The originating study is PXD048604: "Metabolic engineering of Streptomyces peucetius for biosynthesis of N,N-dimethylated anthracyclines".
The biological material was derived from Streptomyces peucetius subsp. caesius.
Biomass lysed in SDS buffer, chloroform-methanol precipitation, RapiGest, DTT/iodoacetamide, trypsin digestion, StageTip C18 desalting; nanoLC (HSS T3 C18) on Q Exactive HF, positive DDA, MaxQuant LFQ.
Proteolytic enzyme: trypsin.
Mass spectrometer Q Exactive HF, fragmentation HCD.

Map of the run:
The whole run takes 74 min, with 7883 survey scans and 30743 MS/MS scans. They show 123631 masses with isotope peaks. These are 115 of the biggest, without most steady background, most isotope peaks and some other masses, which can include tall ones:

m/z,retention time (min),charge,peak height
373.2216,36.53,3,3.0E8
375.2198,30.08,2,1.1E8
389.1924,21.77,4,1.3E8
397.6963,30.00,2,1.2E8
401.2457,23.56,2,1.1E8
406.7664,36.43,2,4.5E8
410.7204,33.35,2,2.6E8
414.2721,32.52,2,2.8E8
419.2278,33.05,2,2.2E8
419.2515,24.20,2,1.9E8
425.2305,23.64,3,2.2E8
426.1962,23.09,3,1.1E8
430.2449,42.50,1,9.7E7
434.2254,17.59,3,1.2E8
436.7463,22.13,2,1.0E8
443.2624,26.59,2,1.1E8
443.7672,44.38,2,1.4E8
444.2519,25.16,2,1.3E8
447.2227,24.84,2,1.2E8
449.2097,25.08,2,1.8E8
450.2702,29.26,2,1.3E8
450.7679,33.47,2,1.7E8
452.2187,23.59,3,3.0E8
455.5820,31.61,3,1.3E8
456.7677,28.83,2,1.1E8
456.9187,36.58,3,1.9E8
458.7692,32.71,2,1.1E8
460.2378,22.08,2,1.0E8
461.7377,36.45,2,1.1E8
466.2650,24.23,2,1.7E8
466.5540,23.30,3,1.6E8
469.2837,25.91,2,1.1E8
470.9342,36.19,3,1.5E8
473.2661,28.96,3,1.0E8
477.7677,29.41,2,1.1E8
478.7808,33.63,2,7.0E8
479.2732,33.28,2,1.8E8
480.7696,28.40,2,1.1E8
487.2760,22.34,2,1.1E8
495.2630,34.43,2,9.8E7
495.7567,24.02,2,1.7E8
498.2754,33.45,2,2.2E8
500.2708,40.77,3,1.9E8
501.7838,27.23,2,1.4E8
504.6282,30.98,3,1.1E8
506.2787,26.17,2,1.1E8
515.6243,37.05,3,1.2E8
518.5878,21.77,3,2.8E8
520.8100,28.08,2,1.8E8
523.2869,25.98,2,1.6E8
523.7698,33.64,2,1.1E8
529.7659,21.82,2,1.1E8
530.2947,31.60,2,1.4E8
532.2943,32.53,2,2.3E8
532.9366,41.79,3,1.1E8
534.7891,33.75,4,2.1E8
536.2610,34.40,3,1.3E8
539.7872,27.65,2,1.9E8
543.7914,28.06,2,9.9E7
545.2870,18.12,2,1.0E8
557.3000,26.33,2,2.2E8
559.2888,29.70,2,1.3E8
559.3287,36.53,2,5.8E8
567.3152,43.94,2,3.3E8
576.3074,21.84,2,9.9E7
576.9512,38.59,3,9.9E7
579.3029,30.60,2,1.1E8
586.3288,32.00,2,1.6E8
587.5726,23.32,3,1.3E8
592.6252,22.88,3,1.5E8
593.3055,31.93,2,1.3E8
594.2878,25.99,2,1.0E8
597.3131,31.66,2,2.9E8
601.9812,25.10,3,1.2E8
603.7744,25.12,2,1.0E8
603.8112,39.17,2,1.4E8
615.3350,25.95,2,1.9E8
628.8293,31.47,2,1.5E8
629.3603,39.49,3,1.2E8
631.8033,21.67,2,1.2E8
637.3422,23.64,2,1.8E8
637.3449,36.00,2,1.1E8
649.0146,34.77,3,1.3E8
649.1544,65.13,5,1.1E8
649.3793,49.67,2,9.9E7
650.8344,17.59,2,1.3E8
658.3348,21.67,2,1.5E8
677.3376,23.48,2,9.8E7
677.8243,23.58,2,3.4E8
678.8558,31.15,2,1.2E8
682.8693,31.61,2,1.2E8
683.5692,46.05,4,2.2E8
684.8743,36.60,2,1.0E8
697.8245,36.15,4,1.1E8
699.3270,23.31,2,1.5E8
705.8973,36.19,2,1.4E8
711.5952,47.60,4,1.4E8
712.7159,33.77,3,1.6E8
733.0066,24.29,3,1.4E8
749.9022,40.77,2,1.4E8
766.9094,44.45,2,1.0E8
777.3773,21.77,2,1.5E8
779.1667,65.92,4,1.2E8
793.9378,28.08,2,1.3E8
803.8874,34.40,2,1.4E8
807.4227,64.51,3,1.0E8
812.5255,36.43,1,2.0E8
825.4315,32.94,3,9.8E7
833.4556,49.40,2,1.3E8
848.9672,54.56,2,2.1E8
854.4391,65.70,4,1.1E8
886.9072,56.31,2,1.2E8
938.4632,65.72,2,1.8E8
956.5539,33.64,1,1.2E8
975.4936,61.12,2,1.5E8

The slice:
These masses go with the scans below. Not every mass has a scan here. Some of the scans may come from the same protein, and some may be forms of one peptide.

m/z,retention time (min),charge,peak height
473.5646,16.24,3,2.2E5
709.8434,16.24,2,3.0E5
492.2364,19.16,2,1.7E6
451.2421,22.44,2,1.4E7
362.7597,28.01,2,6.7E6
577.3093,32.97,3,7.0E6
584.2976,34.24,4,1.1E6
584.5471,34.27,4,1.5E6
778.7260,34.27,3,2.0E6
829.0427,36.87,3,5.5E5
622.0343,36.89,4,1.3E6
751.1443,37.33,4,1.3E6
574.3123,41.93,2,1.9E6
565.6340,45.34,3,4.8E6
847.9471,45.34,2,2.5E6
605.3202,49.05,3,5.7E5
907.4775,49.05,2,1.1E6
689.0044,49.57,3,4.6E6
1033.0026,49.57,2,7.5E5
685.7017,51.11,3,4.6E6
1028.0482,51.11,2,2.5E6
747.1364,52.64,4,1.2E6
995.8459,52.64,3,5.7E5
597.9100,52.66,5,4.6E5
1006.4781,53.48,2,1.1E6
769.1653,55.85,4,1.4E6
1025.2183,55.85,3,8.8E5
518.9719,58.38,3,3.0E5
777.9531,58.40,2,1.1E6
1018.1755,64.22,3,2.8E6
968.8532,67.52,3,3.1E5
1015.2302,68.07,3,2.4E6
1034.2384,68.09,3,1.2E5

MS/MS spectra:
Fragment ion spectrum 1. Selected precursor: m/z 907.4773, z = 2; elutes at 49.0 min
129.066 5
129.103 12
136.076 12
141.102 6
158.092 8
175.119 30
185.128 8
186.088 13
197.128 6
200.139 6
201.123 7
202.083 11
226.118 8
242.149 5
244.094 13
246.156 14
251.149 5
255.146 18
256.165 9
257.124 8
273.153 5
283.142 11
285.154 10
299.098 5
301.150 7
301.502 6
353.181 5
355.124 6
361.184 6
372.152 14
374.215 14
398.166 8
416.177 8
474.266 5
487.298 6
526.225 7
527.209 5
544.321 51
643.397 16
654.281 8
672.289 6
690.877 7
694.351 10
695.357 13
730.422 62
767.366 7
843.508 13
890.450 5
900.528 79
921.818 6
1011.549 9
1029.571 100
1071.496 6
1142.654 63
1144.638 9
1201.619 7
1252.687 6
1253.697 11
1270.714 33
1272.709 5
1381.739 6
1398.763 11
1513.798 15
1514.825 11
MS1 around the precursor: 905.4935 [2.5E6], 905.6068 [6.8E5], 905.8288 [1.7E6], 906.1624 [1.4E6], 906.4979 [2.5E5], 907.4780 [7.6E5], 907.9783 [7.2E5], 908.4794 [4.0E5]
Hits:
1. GGSVDQQIEGLSVGLQAR (confident)
From: Sporulation protein (OGH68_07775, A0ABY6I316)
Matched peaks:
- 1029.571: y(10)
- 900.528: y(9)
- 1142.654: y(11)
- 730.422: y(7)
- 544.321: y(5)
- 1270.714: y(12)
- 175.119: y(1)
- 1513.798: y(14)
- 374.215: y(3)
- 246.156: y(2)
- 372.152: internal-DQQ
- 244.094: internal-DQ
- 843.508: y(8)
- 1253.697: y(12)-NH3
- 1398.763: y(13)
- 202.083: b(3)
- 283.142: b(4)-H2O
- 654.281: b(7)-H2O
- 398.166: b(5)-H2O
- 257.124: internal-QQ
- 416.177: b(5)
- 158.092: y(1)-NH3
- 301.150: b(4)
- 526.225: b(6)-H2O
- 201.123: internal-LS
- 767.366: b(8)-H2O
- 690.877: y(13)-H2O^2
- 672.289: b(7)
- 487.298: y(4)
- 1381.739: y(13)-NH3
- 242.149: internal-QI
- 527.209: b(6)-NH3

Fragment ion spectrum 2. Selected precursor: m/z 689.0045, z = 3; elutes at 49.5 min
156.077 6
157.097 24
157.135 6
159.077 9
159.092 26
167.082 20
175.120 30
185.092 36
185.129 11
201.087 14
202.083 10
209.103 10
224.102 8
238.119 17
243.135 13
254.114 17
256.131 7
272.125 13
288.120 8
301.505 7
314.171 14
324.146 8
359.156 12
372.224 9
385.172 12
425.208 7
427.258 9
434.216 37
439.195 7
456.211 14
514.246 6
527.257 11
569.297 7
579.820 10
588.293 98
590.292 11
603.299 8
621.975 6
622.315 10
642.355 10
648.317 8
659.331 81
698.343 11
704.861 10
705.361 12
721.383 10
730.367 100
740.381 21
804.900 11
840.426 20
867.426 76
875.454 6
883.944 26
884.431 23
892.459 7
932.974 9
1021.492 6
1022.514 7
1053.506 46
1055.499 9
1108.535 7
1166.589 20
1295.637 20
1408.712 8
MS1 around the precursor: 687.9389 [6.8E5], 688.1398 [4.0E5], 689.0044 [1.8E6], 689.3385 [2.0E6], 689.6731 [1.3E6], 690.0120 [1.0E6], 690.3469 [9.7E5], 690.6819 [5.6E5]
Hits:
1. GGSPSAEAIELWHAAPGC(+57.02)VR (confident)
Matched peaks:
- 730.367: y(7)
- 588.293: y(5)
- 659.331: y(6)
- 867.426: y(8)
- 1053.506: y(9)
- 434.216: y(3)
- 185.092: internal-SP
- 175.120: y(1)
- 159.092: imm(W)
- 883.944: y(16)^2
- 157.097: internal-SP-CO
- 740.381: y(13)^2
- 840.426: y(15)^2
- 1295.637: y(11)
- 1166.589: y(10)
- 167.082: internal-SP-H2O
- 254.114: internal-SPS-H2O
- 238.119: internal-PSA-H2O
- 456.211: internal-PSAEA
- 314.171: internal-EAI
- 201.087: internal-AE
- 243.135: internal-IE
- 272.125: internal-SPS
- 385.172: internal-PSAE
- 359.156: internal-SAEA
- 705.361: y(12)^2+i
- 527.257: y(9)^2
- 185.129: internal-AI
- 804.900: y(14)^2
- 209.103: y(3)-NH3^2
- 704.861: y(12)^2
- 202.083: b(3)
- 622.315: y(17)^3+i
- 427.258: internal-AIEL
- 159.077: internal-SA
- 324.146: internal-WH
- 648.317: y(11)^2
- 1408.712: y(12)
- 288.120: internal-SAE
- 256.131: internal-PSA
- 569.297: internal-PSAEAI
- 439.195: b(6)-H2O
- 621.975: y(17)^3
- 157.135: internal-AI-CO

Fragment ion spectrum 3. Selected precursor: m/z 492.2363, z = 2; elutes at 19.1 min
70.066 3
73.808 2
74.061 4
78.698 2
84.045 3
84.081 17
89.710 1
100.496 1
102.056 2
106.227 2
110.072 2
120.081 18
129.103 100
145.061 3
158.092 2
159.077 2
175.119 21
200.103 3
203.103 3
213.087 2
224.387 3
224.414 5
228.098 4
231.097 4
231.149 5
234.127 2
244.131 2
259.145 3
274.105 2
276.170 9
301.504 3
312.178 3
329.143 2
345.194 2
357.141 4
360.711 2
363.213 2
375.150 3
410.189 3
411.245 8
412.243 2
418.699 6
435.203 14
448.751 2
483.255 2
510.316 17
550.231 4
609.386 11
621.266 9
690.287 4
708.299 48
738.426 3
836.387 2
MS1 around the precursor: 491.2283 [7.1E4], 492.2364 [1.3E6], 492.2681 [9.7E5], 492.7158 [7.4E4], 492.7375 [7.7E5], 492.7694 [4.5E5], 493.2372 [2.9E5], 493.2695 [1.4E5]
Hits:
1. FKSADMER (confident)
From: Sporulation protein (OGH68_07775, A0ABY6I316)
Matched peaks:
- 708.299: y(6)
- 175.119: y(1)
- 120.081: imm(F)
- 84.081: imm(K-NH3)
- 435.203: y(3)
- 276.170: b(2)
- 621.266: y(5)
- 418.699: y(7)^2
- 550.231: y(4)
- 690.287: y(6)-H2O
- 259.145: b(2)-NH3
- 84.045: imm(E-H2O)
- 410.189: y(7)-NH3^2
- 102.056: imm(E)
- 274.105: internal-SAD
- 836.387: y(7)
- 345.194: b(3)-H2O
- 158.092: y(1)-NH3
Likely also present: SGTEVVVHR (2+), giving b(2) 145.061, y(2) 312.178, b(4) 375.150, y(3) 411.245, y(4) 510.316, y(5) 609.386, y(6) 738.426

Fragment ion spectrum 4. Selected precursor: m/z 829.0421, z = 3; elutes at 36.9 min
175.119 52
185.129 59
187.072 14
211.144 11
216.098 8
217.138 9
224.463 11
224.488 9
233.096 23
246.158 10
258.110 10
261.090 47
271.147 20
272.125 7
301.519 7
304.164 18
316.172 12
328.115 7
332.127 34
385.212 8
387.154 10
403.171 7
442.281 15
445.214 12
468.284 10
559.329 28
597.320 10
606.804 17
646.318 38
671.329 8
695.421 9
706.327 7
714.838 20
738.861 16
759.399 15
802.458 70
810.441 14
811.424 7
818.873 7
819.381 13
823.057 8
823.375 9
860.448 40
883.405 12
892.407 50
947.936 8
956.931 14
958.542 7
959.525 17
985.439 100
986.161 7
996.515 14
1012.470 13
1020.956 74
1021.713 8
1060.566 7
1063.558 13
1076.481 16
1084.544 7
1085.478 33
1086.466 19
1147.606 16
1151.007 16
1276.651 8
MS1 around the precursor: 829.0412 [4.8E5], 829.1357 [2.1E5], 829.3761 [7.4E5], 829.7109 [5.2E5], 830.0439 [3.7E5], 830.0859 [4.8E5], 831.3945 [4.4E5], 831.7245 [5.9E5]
Hits:
1. ALMEAGEEPESEAAMAAAEEHRR (confident)
Matched peaks:
- 985.439: y(18)^2
- 1020.956: y(19)^2
- 185.129: b(2)
- 175.119: y(1)
- 892.407: y(16)^2
- 261.090: internal-ME
- 332.127: internal-MEA
- 1085.478: y(20)^2
- 233.096: internal-ME-CO
- 714.838: y(13)^2
- 606.804: y(11)^2
- 1076.481: y(20)-H2O^2
- 1151.007: y(21)^2
- 187.072: internal-GE
- 956.931: y(17)^2
- 819.381: y(15)-NH3^2
- 316.172: b(3)
- 445.214: b(4)
- 883.405: y(16)-H2O^2
- 597.320: y(4)
- 468.284: y(3)
- 387.154: internal-EAGE
- 258.110: internal-EAG
- 823.375: p-NH3^3
- 671.329: y(12)^2
- 947.936: y(17)-H2O^2
- 818.873: y(15)-H2O^2
- 272.125: internal-EAA
- 706.327: y(13)-NH3^2

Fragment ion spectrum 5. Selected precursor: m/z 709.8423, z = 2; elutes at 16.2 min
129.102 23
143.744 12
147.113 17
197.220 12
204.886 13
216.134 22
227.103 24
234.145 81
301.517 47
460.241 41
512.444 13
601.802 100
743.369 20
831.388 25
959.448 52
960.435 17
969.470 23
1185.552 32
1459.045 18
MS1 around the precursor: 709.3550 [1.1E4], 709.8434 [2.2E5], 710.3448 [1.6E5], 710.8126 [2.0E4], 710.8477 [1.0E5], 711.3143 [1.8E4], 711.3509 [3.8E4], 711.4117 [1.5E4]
Hits:
1. TDVRTEEQPESK (fairly confident)
Matched peaks:
- 601.802: y(10)^2
- 234.145: y(2)
- 959.448: b(8)
- 460.241: y(4)
- 1185.552: b(10)
- 831.388: b(7)
- 227.103: internal-PE
- 129.102: y(1)-H2O
- 216.134: y(2)-H2O
- 147.113: y(1)

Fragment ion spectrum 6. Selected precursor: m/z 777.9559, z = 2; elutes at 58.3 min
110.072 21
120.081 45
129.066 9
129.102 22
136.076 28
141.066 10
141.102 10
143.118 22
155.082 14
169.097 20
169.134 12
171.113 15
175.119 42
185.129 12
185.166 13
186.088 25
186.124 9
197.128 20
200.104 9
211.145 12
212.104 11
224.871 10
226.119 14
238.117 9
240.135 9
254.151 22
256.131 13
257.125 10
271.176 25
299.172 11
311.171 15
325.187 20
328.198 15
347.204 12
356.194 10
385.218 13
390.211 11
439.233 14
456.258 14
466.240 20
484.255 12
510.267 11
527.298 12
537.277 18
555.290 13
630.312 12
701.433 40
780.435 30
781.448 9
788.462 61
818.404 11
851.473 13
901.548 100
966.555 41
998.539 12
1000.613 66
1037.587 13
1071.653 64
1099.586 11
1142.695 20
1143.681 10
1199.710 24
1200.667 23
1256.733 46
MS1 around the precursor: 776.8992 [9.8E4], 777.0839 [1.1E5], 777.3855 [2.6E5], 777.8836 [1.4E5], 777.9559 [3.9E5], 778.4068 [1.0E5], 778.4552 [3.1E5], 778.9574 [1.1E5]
Hits:
1. AGGLGGAAVLSGALLTAR (confident)
Matched peaks:
- 901.548: y(9)
- 1000.613: y(10)
- 1071.653: y(11)
- 788.462: y(8)
- 1256.733: y(14)
- 175.119: y(1)
- 701.433: y(7)
- 271.176: a(4)
- 186.088: b(3)
- 1199.710: y(13)
- 143.118: internal-GL-CO
- 466.240: b(7)-H2O
- 1142.695: y(12)
- 537.277: b(8)-H2O
- 328.198: a(5)
- 171.113: internal-GL
- 456.258: a(7)
- 555.290: b(8)
- 185.129: internal-AL
- 484.255: b(7)
- 527.298: a(8)
- 347.204: y(3)
- 299.172: b(4)
- 257.125: internal-GGAA
- 356.194: b(5)
- 200.104: internal-GAA
- 129.066: b(2)

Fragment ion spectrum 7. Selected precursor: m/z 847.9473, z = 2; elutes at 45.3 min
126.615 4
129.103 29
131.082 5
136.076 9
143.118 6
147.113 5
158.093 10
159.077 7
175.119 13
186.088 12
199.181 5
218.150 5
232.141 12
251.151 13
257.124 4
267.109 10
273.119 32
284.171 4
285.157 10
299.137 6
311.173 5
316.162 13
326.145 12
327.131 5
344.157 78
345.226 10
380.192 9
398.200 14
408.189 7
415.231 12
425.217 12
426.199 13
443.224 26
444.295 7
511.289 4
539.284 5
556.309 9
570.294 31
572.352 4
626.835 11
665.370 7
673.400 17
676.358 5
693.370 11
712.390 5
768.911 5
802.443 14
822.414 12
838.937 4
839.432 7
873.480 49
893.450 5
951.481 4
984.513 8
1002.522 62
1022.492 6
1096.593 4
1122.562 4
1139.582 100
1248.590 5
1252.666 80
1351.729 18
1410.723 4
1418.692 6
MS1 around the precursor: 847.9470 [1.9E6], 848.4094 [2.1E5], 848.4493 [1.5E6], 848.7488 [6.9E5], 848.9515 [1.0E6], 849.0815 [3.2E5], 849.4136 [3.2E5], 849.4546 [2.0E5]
Hits:
1. SANAVLHEAETQVLGR (confident)
Matched peaks:
- 1139.582: y(10)
- 1252.666: y(11)
- 344.157: b(4)
- 1002.522: y(9)
- 873.480: y(8)
- 273.119: b(3)
- 570.294: y(10)^2
- 443.224: b(5)
- 1351.729: y(12)
- 673.400: y(6)
- 802.443: y(7)
- 316.162: a(4)
- 175.119: y(1)
- 426.199: b(5)-NH3
- 251.151: internal-LH
- 822.414: b(8)
- 326.145: b(4)-H2O
- 415.231: a(5)
- 232.141: y(2)
- 186.088: internal-AN
- 425.217: b(5)-H2O
- 693.370: b(7)
- 626.835: y(11)^2
- 285.157: internal-NAV
- 345.226: y(3)
- 158.093: y(1)-NH3
- 267.109: internal-HE
- 380.192: internal-LHE
- 556.309: b(6)
- 984.513: y(9)-H2O
- 444.295: y(4)
- 159.077: b(2)
- 665.370: a(7)
- 839.432: p-NH3^2
- 1022.492: b(10)
- 131.082: a(2)
- 768.911: y(14)^2
- 539.284: b(6)-NH3
- 327.131: b(4)-NH3
- 893.450: b(9)
- 838.937: p-H2O^2
- 1122.562: y(10)-NH3
- 257.124: internal-ANA
- 572.352: y(5)

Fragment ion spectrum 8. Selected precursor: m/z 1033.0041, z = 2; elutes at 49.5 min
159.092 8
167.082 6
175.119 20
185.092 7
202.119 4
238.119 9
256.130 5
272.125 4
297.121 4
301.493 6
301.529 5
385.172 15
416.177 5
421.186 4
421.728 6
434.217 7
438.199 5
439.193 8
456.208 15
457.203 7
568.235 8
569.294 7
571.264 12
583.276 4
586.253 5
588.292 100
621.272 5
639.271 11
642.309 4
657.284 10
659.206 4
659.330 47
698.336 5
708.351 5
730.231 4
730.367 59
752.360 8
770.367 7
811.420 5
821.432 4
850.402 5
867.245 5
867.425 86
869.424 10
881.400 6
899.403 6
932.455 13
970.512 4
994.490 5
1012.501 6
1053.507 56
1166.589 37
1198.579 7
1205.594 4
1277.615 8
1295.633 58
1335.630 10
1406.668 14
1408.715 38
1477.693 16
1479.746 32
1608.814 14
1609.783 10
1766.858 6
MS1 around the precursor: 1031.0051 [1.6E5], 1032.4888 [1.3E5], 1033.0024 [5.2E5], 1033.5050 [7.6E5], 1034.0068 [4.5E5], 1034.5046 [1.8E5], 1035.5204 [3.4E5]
The same neutral mass as scan 2, in a different charge state and at about the same time. Shared peaks include scan 2's y(5), y(6), y(7), y(8), y(9), y(10), y(11) and y(12).
Hits:
1. GGSPSAEAIELWHAAPGC(+57.02)VR (confident)
Matched peaks:
- 588.292: y(5)
- 867.425: y(8)
- 730.367: y(7)
- 1295.633: y(11)
- 1053.507: y(9)
- 659.330: y(6)
- 1408.715: y(12)
- 1166.589: y(10)
- 1479.746: y(13)
- 175.119: y(1)
- 1477.693: b(15)
- 456.208: internal-PSAEA
- 385.172: internal-PSAE
- 1608.814: y(14)
- 1406.668: b(14)
- 932.455: y(17)^2
- 571.264: y(5)-NH3
- 639.271: b(8)-H2O
- 1335.630: b(13)
- 657.284: b(8)
- 238.119: internal-PSA-H2O
- 568.235: b(7)-H2O
- 439.193: b(6)-H2O
- 1277.615: y(11)-H2O
- 159.092: imm(W)
- 752.360: b(9)-H2O
- 185.092: internal-SP
- 569.294: internal-PSAEAI
- 1198.579: b(12)
- 434.217: y(3)
- 457.203: b(6)
- 770.367: b(9)
- 167.082: internal-SP-H2O
- 899.403: b(10)
- 1012.501: b(11)
- 881.400: b(10)-H2O
- 1766.858: y(16)
- 256.130: internal-PSA
- 586.253: b(7)
- 994.490: b(11)-H2O
- 850.402: y(8)-NH3
- 642.309: y(6)-NH3
- 272.125: internal-SPS

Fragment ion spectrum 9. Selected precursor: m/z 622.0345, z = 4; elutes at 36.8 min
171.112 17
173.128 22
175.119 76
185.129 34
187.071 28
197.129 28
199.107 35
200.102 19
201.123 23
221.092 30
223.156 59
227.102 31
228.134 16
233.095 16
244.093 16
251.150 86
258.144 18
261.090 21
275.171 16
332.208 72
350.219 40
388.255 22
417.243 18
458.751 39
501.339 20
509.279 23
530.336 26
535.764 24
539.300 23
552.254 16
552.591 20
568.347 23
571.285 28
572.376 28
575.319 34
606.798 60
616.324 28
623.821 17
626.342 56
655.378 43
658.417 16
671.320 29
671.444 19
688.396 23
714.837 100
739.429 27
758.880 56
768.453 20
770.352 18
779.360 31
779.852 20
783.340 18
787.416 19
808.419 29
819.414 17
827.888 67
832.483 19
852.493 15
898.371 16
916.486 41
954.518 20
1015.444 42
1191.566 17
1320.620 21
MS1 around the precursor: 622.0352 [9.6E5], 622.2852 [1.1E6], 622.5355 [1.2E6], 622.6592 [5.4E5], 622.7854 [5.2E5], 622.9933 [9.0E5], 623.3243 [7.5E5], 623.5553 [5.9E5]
The same neutral mass as scan 4, in a different charge state and at about the same time. Shared peaks include scan 4's b(2), y(1), y(11)^2, y(12)^2 and y(13)^2.
Hits:
1. ALMEAGEEPESEAAMAAAEEHRR (fairly confident)
Matched peaks:
- 714.837: y(13)^2
- 175.119: y(1)
- 827.888: y(15)^2
- 606.798: y(11)^2
- 185.129: b(2)
- 779.360: y(14)^2
- 671.320: y(12)^2
- 571.285: y(10)^2
- 535.764: y(9)^2
- 552.591: y(15)^3+i
- 770.352: y(14)-H2O^2
- 552.254: y(15)^3

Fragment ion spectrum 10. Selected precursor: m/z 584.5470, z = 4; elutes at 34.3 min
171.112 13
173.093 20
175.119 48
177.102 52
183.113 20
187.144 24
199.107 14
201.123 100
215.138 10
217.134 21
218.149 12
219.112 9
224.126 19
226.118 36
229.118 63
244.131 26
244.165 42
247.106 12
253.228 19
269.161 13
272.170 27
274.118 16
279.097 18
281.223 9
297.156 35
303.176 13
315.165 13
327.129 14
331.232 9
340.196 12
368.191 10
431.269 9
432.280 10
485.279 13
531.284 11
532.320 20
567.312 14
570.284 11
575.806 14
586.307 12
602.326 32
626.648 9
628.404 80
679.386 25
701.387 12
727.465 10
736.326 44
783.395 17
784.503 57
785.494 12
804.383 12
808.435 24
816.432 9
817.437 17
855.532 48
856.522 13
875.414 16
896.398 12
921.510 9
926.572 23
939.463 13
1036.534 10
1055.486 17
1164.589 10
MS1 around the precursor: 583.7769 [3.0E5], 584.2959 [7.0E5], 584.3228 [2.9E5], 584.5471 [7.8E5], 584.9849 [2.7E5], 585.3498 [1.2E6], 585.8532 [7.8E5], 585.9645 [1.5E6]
Hits:
1. VEVEGGDQEVKQDIEFTKQR selected as M+1 (confident)
From: Sporulation protein (OGH68_07775, A0ABY6I316)
Matched peaks:
- 201.123: a(2)
- 229.118: b(2)
- 175.119: y(1)
- 679.386: y(5)
- 808.435: y(6)
- 532.320: y(4)
- 303.176: y(2)
- 939.463: y(16)^2
- 340.196: y(5)^2
- 1036.534: y(8)
- 1164.589: y(9)
- 626.648: y(16)^3
- 816.432: y(13)-NH3^2
- 921.510: y(7)
- 431.269: y(3)

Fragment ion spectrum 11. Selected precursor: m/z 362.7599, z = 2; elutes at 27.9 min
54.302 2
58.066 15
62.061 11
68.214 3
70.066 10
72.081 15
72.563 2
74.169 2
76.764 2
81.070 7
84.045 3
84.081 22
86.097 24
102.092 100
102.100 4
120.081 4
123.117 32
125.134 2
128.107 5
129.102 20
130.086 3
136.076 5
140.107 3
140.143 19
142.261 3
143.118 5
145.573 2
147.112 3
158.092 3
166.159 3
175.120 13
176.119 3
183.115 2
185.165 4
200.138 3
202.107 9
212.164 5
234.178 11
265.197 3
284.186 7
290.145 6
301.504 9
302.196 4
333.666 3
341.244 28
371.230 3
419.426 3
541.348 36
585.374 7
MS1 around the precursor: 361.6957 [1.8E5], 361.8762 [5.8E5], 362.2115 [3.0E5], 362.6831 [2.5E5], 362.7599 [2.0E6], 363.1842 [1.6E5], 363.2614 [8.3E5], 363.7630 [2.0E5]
Hits: unknown

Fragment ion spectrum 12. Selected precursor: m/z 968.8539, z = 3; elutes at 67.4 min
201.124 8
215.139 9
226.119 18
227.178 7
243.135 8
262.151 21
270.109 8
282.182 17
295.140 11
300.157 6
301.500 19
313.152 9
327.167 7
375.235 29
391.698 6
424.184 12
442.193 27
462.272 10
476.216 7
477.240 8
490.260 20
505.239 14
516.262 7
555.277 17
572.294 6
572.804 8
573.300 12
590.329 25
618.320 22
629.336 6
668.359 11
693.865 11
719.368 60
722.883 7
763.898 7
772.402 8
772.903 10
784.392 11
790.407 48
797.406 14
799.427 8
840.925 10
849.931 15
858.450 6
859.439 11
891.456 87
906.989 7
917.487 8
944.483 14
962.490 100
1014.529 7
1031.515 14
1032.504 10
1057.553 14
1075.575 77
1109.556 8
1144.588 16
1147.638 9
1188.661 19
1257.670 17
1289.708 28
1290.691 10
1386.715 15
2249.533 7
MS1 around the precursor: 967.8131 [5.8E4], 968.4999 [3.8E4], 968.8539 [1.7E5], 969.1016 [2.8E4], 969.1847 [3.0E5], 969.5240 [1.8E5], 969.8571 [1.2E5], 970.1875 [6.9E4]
Hits:
1. LK(+57.02)YQPQTDLLEGTATLLATATQDLSR (tentative)
2. (+57.02)-LKYQPQTDLLEGTATLLATATQDLSR (doubtful)
Matched peaks for the leading candidate:
- 962.490: y(9)
- 891.456: y(8)
- 1075.575: y(10)
- 719.368: y(6)
- 790.407: y(7)
- 375.235: y(3)
- 1289.708: y(12)
- 442.193: internal-PQTD
- 590.329: b(4)
- 618.320: y(5)
- 262.151: y(2)
- 490.260: y(4)
- 1188.661: y(11)
- 226.119: internal-QP
- 555.277: internal-PQTDL
- 282.182: b(2)-NH3
- 1257.670: b(10)
- 1144.588: b(9)
- 849.931: b(15)-H2O^2
- 1386.715: b(11)
- 1057.553: y(10)-H2O
- 944.483: y(9)-H2O
- 1031.515: b(8)
- 573.300: b(4)-NH3
- 693.865: b(11)^2
- 668.359: internal-PQTDLL
- 772.903: b(13)^2
- 462.272: b(3)
- 215.139: internal-TL
- 201.124: internal-LS
- 772.402: y(7)-H2O
- 572.804: b(9)^2
- 243.135: internal-LE
- 327.167: internal-PQT
- 227.178: internal-LL
- 516.262: b(8)^2
- 763.898: b(13)-H2O^2
- 722.883: y(14)-NH3^2
- 300.157: internal-LEG

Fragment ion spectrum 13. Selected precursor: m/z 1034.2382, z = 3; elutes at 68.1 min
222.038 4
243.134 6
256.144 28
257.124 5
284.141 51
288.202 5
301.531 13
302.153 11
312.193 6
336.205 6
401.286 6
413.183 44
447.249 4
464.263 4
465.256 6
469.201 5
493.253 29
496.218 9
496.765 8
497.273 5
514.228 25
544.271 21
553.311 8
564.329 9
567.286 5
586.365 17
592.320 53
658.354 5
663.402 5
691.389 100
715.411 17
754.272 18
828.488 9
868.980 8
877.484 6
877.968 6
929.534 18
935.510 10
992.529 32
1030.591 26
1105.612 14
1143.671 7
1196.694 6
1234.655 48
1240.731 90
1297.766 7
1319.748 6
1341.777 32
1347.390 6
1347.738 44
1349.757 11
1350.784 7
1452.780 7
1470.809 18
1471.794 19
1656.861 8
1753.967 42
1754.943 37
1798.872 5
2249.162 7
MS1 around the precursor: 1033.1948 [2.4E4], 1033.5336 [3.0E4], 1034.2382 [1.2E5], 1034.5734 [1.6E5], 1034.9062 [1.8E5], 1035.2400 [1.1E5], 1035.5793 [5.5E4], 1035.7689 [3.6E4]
Hits:
1. (+57.02)-AGAVHVVPFGLEIPWETPITTIEGQILR (doubtful)
2. (+57.02)-AGAVHVVPFGLEIPWETPITTIEGQLLR (doubtful)
From: Sporulation protein (OGH68_07775, A0ABY6I316), if the peptide is right
Matched peaks for the leading candidate:
- 691.389: b(7)
- 1240.731: y(11)
- 592.320: b(6)
- 284.141: internal-PW
- 1234.655: b(12)
- 413.183: internal-PWE
- 1347.738: b(13)
- 1753.967: y(15)
- 1341.777: y(12)
- 992.529: b(10)
- 493.253: b(5)
- 256.144: internal-PW-CO
- 1030.591: y(9)
- 514.228: internal-PWET
- 544.271: internal-PFGLE
- 929.534: y(8)
- 1470.809: y(13)
- 586.365: y(5)
- 715.411: y(6)
- 1105.612: b(11)
- 935.510: b(9)
- 828.488: y(7)
- 496.765: b(10)^2
- 553.311: b(11)^2
- 1143.671: y(10)
- 1452.780: y(13)-H2O
- 465.256: a(5)
- 401.286: y(3)
- 312.193: internal-TPI
- 336.205: internal-VHV
- 1319.748: a(13)
- 243.134: internal-LE
- 877.484: y(15)^2
- 257.124: b(3)
- 288.202: y(2)

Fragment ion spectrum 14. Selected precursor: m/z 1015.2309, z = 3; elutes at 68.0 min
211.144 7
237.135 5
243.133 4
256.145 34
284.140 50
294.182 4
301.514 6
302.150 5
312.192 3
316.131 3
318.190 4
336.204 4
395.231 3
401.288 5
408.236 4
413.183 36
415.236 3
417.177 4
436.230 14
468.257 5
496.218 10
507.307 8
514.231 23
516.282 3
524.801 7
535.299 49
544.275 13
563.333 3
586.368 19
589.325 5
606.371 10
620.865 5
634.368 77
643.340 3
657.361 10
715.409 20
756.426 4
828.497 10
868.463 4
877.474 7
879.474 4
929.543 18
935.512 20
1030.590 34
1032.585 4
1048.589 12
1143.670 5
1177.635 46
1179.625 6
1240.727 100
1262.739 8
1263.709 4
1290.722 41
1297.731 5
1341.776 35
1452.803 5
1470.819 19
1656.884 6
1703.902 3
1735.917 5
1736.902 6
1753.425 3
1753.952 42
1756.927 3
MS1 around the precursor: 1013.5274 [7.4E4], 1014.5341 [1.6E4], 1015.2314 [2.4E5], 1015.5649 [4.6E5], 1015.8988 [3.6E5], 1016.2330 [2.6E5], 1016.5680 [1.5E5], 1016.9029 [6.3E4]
Hits:
1. AGAVHVVPFGLEIPWETPITTIEGQLLR (leaning)
2. AGAVHVVPFGLEIPWETPITTIEGQILR (doubtful)
From: Sporulation protein (OGH68_07775, A0ABY6I316)
Matched peaks for the leading candidate:
- 1240.727: y(11)
- 634.368: b(7)
- 284.140: internal-PW
- 535.299: b(6)
- 1177.635: b(12)
- 1753.952: y(15)
- 1290.722: b(13)
- 413.183: internal-PWE
- 1341.776: y(12)
- 1030.590: y(9)
- 256.145: internal-PW-CO
- 514.231: internal-PWET
- 715.409: y(6)
- 935.512: b(10)
- 586.368: y(5)
- 1470.819: y(13)
- 929.543: y(8)
- 436.230: b(5)
- 544.275: internal-PFGLE
- 1048.589: b(11)
- 606.371: a(7)
- 828.497: y(7)
- 657.361: internal-PFGLEI
- 507.307: a(6)
- 524.801: b(11)^2
- 211.144: internal-IP
- 877.474: y(15)^2
- 1656.884: y(14)
- 302.150: internal-PFG
- 1143.670: y(10)
- 237.135: internal-VH
- 468.257: b(10)^2
- 401.288: y(3)
- 589.325: b(12)^2
- 620.865: y(11)^2
- 1452.803: y(13)-H2O
- 417.177: internal-WET
- 408.236: a(5)
- 336.204: internal-VHV
- 294.182: internal-TPI-H2O
- 243.133: internal-LE
- 415.236: internal-PFGL
- 312.192: internal-TPI
- 316.131: internal-WE
- 563.333: y(10)-H2O^2

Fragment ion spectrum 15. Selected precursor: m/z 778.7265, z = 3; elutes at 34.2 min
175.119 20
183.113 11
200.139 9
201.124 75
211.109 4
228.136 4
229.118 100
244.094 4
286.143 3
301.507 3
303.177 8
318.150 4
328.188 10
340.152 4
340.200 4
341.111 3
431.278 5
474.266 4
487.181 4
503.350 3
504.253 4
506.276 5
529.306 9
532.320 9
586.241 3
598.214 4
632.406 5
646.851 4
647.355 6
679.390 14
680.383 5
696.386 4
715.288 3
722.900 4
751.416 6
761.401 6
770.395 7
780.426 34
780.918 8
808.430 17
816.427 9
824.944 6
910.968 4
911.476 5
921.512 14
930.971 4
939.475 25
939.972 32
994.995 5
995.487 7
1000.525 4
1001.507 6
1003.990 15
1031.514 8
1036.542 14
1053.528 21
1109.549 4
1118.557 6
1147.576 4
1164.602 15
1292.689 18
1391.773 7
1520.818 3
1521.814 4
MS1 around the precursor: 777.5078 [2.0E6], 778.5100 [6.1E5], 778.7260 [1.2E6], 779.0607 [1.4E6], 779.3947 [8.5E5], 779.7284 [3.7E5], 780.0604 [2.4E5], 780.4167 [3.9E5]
Hits:
1. VEVEGGDQEVKQDIEFTKQR (confident)
From: Sporulation protein (OGH68_07775, A0ABY6I316)
Matched peaks:
- 229.118: b(2)
- 201.124: a(2)
- 939.972: y(16)^2+i
- 939.475: y(16)^2
- 1053.528: y(18)^2
- 175.119: y(1)
- 1292.689: y(10)
- 808.430: y(6)
- 1164.602: y(9)
- 1003.990: y(17)^2
- 921.512: y(7)
- 679.390: y(5)
- 1036.542: y(8)
- 328.188: b(3)
- 532.320: y(4)
- 816.427: y(13)-NH3^2
- 303.177: y(2)
- 995.487: y(17)-NH3^2
- 1391.773: y(11)
- 824.944: y(13)^2
- 647.355: y(10)^2+i
- 911.476: y(15)^2+i
- 994.995: y(17)-H2O^2
- 431.278: y(3)
- 1147.576: y(9)-NH3
- 1109.549: y(19)-NH3^2
- 340.200: y(5)^2
- 696.386: y(11)^2
- 910.968: y(15)^2
- 930.971: y(16)-NH3^2
- 211.109: b(2)-H2O
- 1521.814: y(12)+i
- 244.094: internal-DQ
- 646.851: y(10)^2
- 1520.818: y(12)

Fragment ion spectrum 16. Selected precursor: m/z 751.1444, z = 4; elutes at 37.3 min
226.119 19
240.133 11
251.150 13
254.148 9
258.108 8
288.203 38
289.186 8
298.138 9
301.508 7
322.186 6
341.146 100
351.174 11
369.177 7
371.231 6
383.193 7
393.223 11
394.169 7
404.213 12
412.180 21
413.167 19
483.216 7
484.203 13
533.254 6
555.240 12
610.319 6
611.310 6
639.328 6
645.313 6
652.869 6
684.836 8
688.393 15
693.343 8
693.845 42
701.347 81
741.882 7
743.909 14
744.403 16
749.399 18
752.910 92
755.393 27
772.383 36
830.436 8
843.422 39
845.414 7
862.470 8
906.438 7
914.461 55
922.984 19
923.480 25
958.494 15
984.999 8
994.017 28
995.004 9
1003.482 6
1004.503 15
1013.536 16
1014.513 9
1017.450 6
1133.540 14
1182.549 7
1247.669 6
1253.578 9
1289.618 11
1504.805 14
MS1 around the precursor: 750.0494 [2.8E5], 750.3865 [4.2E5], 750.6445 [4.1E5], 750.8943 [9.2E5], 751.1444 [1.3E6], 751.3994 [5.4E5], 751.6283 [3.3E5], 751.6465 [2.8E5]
Hits:
1. EKLGVGVRPEAPAAEPGADAAVAAAPAEDAAK selected as M+2 (fairly confident)
Matched peaks:
- 341.146: internal-PGAD
- 752.910: b(15)^2
- 701.347: y(7)
- 914.461: y(10)
- 843.422: y(9)
- 772.383: y(8)
- 994.017: b(21)^2
- 923.480: b(19)^2+i
- 412.180: internal-PGADA
- 922.984: b(19)^2
- 413.167: internal-PAED
- 226.119: internal-PGA
- 744.403: b(15)-NH3^2
- 1013.536: y(11)
- 958.494: b(20)^2
- 688.393: b(14)^2
- 1504.805: b(15)
- 743.909: b(15)-H2O^2
- 484.203: internal-PAEDA
- 404.213: y(4)
- 555.240: internal-PAEDAA
- 351.174: y(7)^2
- 240.133: b(2)-H2O
- 1253.578: y(14)-NH3
- 298.138: internal-PEA
- 984.999: b(21)-H2O^2
- 289.186: y(3)
- 258.108: internal-ADA
- 483.216: internal-PGADAA
- 369.177: internal-EAPA
- 371.231: b(3)
- 652.869: b(13)^2
- 533.254: y(5)
- 639.328: b(20)^3

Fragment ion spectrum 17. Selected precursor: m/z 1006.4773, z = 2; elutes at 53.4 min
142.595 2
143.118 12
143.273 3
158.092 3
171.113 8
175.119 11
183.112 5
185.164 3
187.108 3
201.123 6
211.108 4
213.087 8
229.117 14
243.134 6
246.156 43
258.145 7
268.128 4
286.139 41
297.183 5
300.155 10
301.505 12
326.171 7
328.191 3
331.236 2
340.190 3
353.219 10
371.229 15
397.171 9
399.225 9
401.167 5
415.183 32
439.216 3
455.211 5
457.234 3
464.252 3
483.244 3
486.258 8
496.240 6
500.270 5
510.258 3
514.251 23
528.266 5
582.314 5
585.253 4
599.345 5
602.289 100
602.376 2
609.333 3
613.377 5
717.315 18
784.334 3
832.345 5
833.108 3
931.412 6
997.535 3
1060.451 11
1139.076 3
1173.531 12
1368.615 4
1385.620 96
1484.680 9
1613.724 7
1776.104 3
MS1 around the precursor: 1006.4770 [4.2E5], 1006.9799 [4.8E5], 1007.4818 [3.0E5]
Hits:
1. IDGIEVPDIEVDDPSGDAR (confident)
Matched peaks:
- 602.289: y(6)
- 1385.620: y(13)
- 246.156: y(2)
- 286.139: b(3)
- 415.183: internal-DGIE
- 717.315: y(7)
- 371.229: a(4)
- 229.117: b(2)
- 143.118: internal-GI-CO
- 1173.531: y(11)
- 175.119: y(1)
- 1060.451: y(10)
- 300.155: internal-GIE
- 399.225: b(4)
- 1484.680: y(14)
- 213.087: internal-PD
- 171.113: internal-GI
- 1613.724: y(15)
- 258.145: a(3)
- 326.171: internal-EVP
- 201.123: a(2)
- 931.412: y(9)
- 243.134: internal-IE
- 528.266: b(5)
- 500.270: a(5)
- 455.211: internal-PDIE
- 832.345: y(8)
- 268.128: b(3)-H2O
- 211.108: b(2)-H2O
- 510.258: b(5)-H2O
- 609.333: b(6)-H2O
- 158.092: y(1)-NH3

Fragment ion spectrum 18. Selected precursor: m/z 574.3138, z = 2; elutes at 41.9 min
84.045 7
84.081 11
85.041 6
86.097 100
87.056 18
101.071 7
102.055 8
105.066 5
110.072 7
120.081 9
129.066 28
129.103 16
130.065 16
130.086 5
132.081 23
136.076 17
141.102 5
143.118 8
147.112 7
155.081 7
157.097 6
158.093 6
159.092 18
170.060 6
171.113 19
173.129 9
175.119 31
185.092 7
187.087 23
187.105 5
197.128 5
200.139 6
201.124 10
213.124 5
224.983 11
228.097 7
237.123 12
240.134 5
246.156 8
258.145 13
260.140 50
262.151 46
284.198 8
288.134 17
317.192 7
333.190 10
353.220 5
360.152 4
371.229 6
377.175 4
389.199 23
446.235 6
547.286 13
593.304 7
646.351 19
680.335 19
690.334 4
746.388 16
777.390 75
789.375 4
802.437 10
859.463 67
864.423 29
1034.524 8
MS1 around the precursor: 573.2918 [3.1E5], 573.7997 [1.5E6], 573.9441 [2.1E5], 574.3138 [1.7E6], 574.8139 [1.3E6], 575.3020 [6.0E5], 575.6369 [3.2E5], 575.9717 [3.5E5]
Hits:
1. LGLSPSFEAAR (fairly confident)
Matched peaks:
- 86.097: imm(L/I)
- 777.390: y(7)
- 175.119: y(1)
- 864.423: y(8)
- 389.199: y(7)^2
- 171.113: b(2)
- 680.335: y(6)
- 258.145: internal-GLS
- 120.081: imm(F)
- 1034.524: y(10)
- 102.055: imm(E)
- 143.118: a(2)
- 246.156: y(2)
- 284.198: b(3)
- 84.045: imm(E-H2O)
- 593.304: y(5)
- 317.192: y(3)
- 371.229: b(4)
- 446.235: y(4)
- 158.093: y(1)-NH3
- 240.134: internal-GLS-H2O
- 353.220: b(4)-H2O
Likely also present: TWGGVVGIDSR (2+), giving y(2) 262.151, b(2) 288.134, y(3) 377.175, y(5) 547.286, y(6) 646.351, y(8) 802.437, y(9) 859.463

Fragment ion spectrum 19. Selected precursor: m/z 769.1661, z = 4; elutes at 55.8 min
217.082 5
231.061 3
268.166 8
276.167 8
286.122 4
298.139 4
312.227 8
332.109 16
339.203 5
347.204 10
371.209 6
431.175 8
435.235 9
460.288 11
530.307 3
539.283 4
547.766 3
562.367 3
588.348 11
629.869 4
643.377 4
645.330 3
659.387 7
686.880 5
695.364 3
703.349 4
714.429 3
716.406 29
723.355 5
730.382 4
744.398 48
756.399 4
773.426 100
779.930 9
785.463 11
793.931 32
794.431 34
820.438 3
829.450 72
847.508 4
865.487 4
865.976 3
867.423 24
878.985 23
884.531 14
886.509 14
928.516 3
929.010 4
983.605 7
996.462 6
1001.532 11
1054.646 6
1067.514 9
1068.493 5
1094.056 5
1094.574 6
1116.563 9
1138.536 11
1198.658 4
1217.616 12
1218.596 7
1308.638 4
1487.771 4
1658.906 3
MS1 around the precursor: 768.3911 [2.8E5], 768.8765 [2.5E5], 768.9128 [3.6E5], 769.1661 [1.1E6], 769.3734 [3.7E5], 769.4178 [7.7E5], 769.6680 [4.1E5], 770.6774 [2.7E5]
Hits:
1. VVLLHERPEAIDDVAVVTDDIGGAQLATR selected as M+1 (confident)
Matched peaks:
- 773.426: y(8)
- 829.450: b(15)^2
- 744.398: b(13)^2
- 794.431: b(14)^2+i
- 793.931: b(14)^2
- 716.406: y(7)
- 878.985: b(16)^2
- 332.109: internal-TDD
- 886.509: y(9)
- 1217.616: y(12)
- 1001.532: y(10)
- 588.348: y(5)
- 460.288: y(4)
- 347.204: y(3)
- 1116.563: y(11)
- 431.175: internal-VTDD
- 312.227: b(3)
- 276.167: y(2)
- 659.387: y(6)
- 686.880: b(12)^2
- 217.082: internal-TD
- 1094.056: b(20)^2
- 929.010: b(17)^2+i
- 756.399: y(8)-NH3
- 1487.771: b(13)
- 847.508: b(7)
- 298.139: internal-PEA
- 928.516: b(17)^2
- 231.061: internal-DD
- 820.438: b(15)-H2O^2
- 562.367: b(5)

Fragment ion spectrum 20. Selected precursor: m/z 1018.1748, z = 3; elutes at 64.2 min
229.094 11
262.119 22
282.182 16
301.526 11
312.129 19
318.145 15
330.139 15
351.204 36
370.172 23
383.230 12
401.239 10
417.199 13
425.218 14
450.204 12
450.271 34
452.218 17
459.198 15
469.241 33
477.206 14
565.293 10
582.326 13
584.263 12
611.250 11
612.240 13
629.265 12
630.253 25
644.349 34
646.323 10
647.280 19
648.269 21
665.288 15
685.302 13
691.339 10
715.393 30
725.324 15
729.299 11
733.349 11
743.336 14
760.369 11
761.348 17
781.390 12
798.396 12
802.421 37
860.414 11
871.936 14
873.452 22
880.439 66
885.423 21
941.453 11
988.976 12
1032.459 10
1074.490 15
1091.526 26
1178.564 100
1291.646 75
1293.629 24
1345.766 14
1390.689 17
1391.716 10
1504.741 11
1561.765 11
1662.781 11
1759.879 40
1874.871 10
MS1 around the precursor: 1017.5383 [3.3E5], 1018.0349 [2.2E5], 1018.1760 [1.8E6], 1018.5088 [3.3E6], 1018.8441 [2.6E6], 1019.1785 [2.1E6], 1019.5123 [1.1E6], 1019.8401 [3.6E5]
Hits: no reliable match

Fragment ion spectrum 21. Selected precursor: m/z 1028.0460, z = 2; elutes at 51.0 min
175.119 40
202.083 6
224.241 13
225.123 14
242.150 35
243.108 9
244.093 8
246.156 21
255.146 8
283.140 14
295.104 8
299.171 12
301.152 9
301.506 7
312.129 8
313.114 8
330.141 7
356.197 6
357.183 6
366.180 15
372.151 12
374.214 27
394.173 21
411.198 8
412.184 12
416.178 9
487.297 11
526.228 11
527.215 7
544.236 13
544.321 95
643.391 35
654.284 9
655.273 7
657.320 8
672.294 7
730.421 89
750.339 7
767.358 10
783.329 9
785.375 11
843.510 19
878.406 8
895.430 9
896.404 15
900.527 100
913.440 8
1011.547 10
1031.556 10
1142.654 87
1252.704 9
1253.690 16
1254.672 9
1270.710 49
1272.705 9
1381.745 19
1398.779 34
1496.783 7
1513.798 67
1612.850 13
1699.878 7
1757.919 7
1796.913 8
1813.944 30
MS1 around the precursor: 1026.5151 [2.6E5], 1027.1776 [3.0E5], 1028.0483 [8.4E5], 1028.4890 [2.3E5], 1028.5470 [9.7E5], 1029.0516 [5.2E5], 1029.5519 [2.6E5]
Against scan 1, the neutral mass is about 241.14 Da heavier. Recurring here: that scan's y(5), y(7), y(8), y(9), y(11), y(12), y(13) and y(14). Moved by the same mass: scan 1's b(5) to 657.320 (b(7) here), b(7) to 913.440 (b(9) here).
Hits:
1. IQGGSVDQQIEGLSVGLQAR (confident)
From: Sporulation protein (OGH68_07775, A0ABY6I316)
Matched peaks:
- 900.527: y(9)
- 544.321: y(5)
- 730.421: y(7)
- 1142.654: y(11)
- 1513.798: y(14)
- 1270.710: y(12)
- 175.119: y(1)
- 643.391: y(6)
- 242.150: b(2)
- 1398.779: y(13)
- 1813.944: y(18)
- 374.214: y(3)
- 246.156: y(2)
- 1381.745: y(13)-NH3
- 843.510: y(8)
- 1253.690: y(12)-NH3
- 896.404: b(9)-NH3
- 225.123: b(2)-NH3
- 1612.850: y(15)
- 372.151: internal-DQQ
- 299.171: b(3)
- 487.297: y(4)
- 785.375: b(8)
- 767.358: b(8)-H2O
- 1011.547: y(10)-H2O
- 895.430: b(9)-H2O
- 1252.704: y(12)-H2O
- 301.152: internal-GGSV
- 243.108: internal-QGG
- 657.320: b(7)
- 244.093: internal-DQ
- 913.440: b(9)
- 1796.913: y(18)-NH3
- 330.141: internal-QGGS
- 1496.783: y(14)-NH3
- 1699.878: y(16)
- 202.083: internal-GGS
- 357.183: y(3)-NH3
- 356.197: b(4)

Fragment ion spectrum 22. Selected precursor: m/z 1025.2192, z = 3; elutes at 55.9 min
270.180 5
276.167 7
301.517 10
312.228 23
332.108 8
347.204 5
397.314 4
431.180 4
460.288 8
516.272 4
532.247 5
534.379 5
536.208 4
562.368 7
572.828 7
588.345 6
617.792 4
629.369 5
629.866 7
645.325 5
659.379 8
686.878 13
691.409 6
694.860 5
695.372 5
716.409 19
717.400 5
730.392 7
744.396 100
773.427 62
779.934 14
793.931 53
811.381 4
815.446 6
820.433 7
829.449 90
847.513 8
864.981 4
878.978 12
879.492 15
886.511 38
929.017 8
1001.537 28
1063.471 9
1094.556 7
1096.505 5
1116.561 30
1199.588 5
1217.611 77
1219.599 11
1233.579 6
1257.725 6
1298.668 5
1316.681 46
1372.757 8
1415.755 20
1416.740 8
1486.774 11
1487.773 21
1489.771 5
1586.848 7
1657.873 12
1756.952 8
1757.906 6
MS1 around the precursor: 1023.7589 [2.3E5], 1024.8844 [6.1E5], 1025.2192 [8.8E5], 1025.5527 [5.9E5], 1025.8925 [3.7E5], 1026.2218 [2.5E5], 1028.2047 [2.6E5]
Hits:
1. VVLLHERPEAIDDVAVVTDDIGGAQLATR selected as M+1 (confident)
Matched peaks:
- 744.396: b(13)^2
- 829.449: b(15)^2
- 1217.611: y(12)
- 773.427: y(8)
- 793.931: b(14)^2
- 1316.681: y(13)
- 886.511: y(9)
- 1116.561: y(11)
- 1001.537: y(10)
- 312.228: b(3)
- 1487.773: b(13)
- 1415.755: y(14)
- 716.409: y(7)
- 686.878: b(12)^2
- 878.978: b(16)^2
- 1657.873: b(15)
- 1486.774: y(15)
- 332.108: internal-TDD
- 460.288: y(4)
- 659.379: y(6)
- 1372.757: b(12)
- 847.513: b(7)
- 1756.952: b(16)
- 1586.848: b(14)
- 276.167: y(2)
- 572.828: b(10)^2
- 562.368: b(5)
- 629.866: b(11)^2+i
- 588.345: y(5)
- 1257.725: b(11)
- 691.409: b(6)
- 629.369: b(11)^2
- 534.379: a(5)
- 1199.588: y(12)-H2O
- 347.204: y(3)
- 270.180: internal-VAV
- 1298.668: y(13)-H2O
- 431.180: internal-VTDD

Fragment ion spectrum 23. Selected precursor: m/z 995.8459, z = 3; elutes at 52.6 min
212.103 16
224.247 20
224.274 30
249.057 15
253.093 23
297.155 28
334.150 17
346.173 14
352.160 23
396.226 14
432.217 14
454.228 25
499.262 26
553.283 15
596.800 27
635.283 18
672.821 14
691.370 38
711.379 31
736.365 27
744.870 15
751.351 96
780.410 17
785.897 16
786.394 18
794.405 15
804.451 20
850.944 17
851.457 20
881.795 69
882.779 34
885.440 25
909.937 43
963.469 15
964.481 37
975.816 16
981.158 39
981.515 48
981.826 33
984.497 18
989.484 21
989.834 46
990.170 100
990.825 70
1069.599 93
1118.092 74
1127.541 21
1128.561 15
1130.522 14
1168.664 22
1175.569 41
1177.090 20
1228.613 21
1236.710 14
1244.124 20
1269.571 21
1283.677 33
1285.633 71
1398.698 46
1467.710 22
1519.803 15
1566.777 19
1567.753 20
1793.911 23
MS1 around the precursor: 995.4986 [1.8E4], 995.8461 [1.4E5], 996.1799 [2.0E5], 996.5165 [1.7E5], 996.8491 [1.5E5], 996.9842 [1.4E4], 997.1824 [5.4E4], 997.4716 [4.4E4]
Hits:
1. VGADRHDRVWPAQVLGTYC(+57.02)LGGTLTSR (fairly confident)
Matched peaks:
- 990.170: p-NH3^3
- 751.351: b(7)
- 1118.092: y(20)^2
- 1285.633: y(12)
- 989.834: p-H2O^3
- 1398.698: y(13)
- 1175.569: b(10)-NH3
- 691.370: y(7)
- 964.481: y(9)
- 297.155: internal-PAQ
- 736.365: b(13)-NH3^2
- 596.800: b(10)^2
- 499.262: b(5)
- 454.228: b(8)^2
- 1793.911: y(17)
- 253.093: internal-HD
- 1127.541: y(10)
- 1228.613: y(11)
- 989.484: b(9)-NH3
- 804.451: y(8)
- 1244.124: y(22)^2
- 786.394: b(14)-NH3^2+i
- 850.944: b(15)^2
- 785.897: b(14)-NH3^2
- 744.870: b(13)^2
- 794.405: b(14)^2
- 346.173: y(3)-NH3

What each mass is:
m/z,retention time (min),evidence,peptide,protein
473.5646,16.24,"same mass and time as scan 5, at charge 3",TDVRTEEQPESK,-
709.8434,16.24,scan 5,TDVRTEEQPESK,-
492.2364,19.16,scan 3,FKSADMER,Sporulation protein (A0ABY6I316)
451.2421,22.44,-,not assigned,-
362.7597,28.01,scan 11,not assigned,-
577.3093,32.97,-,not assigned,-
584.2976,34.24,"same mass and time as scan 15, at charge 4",VEVEGGDQEVKQDIEFTKQR,Sporulation protein (A0ABY6I316)
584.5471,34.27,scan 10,VEVEGGDQEVKQDIEFTKQR selected as M+1,Sporulation protein (A0ABY6I316)
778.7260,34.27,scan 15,VEVEGGDQEVKQDIEFTKQR,Sporulation protein (A0ABY6I316)
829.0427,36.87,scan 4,ALMEAGEEPESEAAMAAAEEHRR,-
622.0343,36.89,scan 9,ALMEAGEEPESEAAMAAAEEHRR,-
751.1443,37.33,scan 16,EKLGVGVRPEAPAAEPGADAAVAAAPAEDAAK selected as M+2,-
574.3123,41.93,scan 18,LGLSPSFEAAR,-
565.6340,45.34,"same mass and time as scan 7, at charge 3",SANAVLHEAETQVLGR,-
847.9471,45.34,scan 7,SANAVLHEAETQVLGR,-
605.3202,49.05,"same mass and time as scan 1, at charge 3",GGSVDQQIEGLSVGLQAR,Sporulation protein (A0ABY6I316)
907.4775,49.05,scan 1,GGSVDQQIEGLSVGLQAR,Sporulation protein (A0ABY6I316)
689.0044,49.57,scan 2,GGSPSAEAIELWHAAPGC(+57.02)VR,-
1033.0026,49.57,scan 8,GGSPSAEAIELWHAAPGC(+57.02)VR,-
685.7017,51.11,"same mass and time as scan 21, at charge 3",IQGGSVDQQIEGLSVGLQAR,Sporulation protein (A0ABY6I316)
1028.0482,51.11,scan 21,IQGGSVDQQIEGLSVGLQAR,Sporulation protein (A0ABY6I316)
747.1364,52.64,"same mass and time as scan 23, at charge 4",VGADRHDRVWPAQVLGTYC(+57.02)LGGTLTSR,-
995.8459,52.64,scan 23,VGADRHDRVWPAQVLGTYC(+57.02)LGGTLTSR,-
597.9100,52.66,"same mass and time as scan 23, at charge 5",VGADRHDRVWPAQVLGTYC(+57.02)LGGTLTSR,-
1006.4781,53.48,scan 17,IDGIEVPDIEVDDPSGDAR,-
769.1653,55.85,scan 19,VVLLHERPEAIDDVAVVTDDIGGAQLATR selected as M+1,-
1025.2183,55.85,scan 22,VVLLHERPEAIDDVAVVTDDIGGAQLATR selected as M+1,-
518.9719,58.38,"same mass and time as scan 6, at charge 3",AGGLGGAAVLSGALLTAR,-
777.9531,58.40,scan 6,AGGLGGAAVLSGALLTAR,-
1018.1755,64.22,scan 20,not assigned,-
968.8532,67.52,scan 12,LK(+57.02)YQPQTDLLEGTATLLATATQDLSR (only a guess),-
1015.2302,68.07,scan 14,AGAVHVVPFGLEIPWETPITTIEGQLLR (I or L uncertain),Sporulation protein (A0ABY6I316)
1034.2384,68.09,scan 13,(+57.02)-AGAVHVVPFGLEIPWETPITTIEGQILR (only a guess),"Sporulation protein (A0ABY6I316), if the peptide is right"

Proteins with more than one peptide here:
- Scans 1, 3, 10, 14, 15 and 21: 5 peptides of Sporulation protein (OGH68_07775, A0ABY6I316). These scans cover residues 38-77, 86-113 and 159-166 of its 260 residues. Scan 13 may belong here too.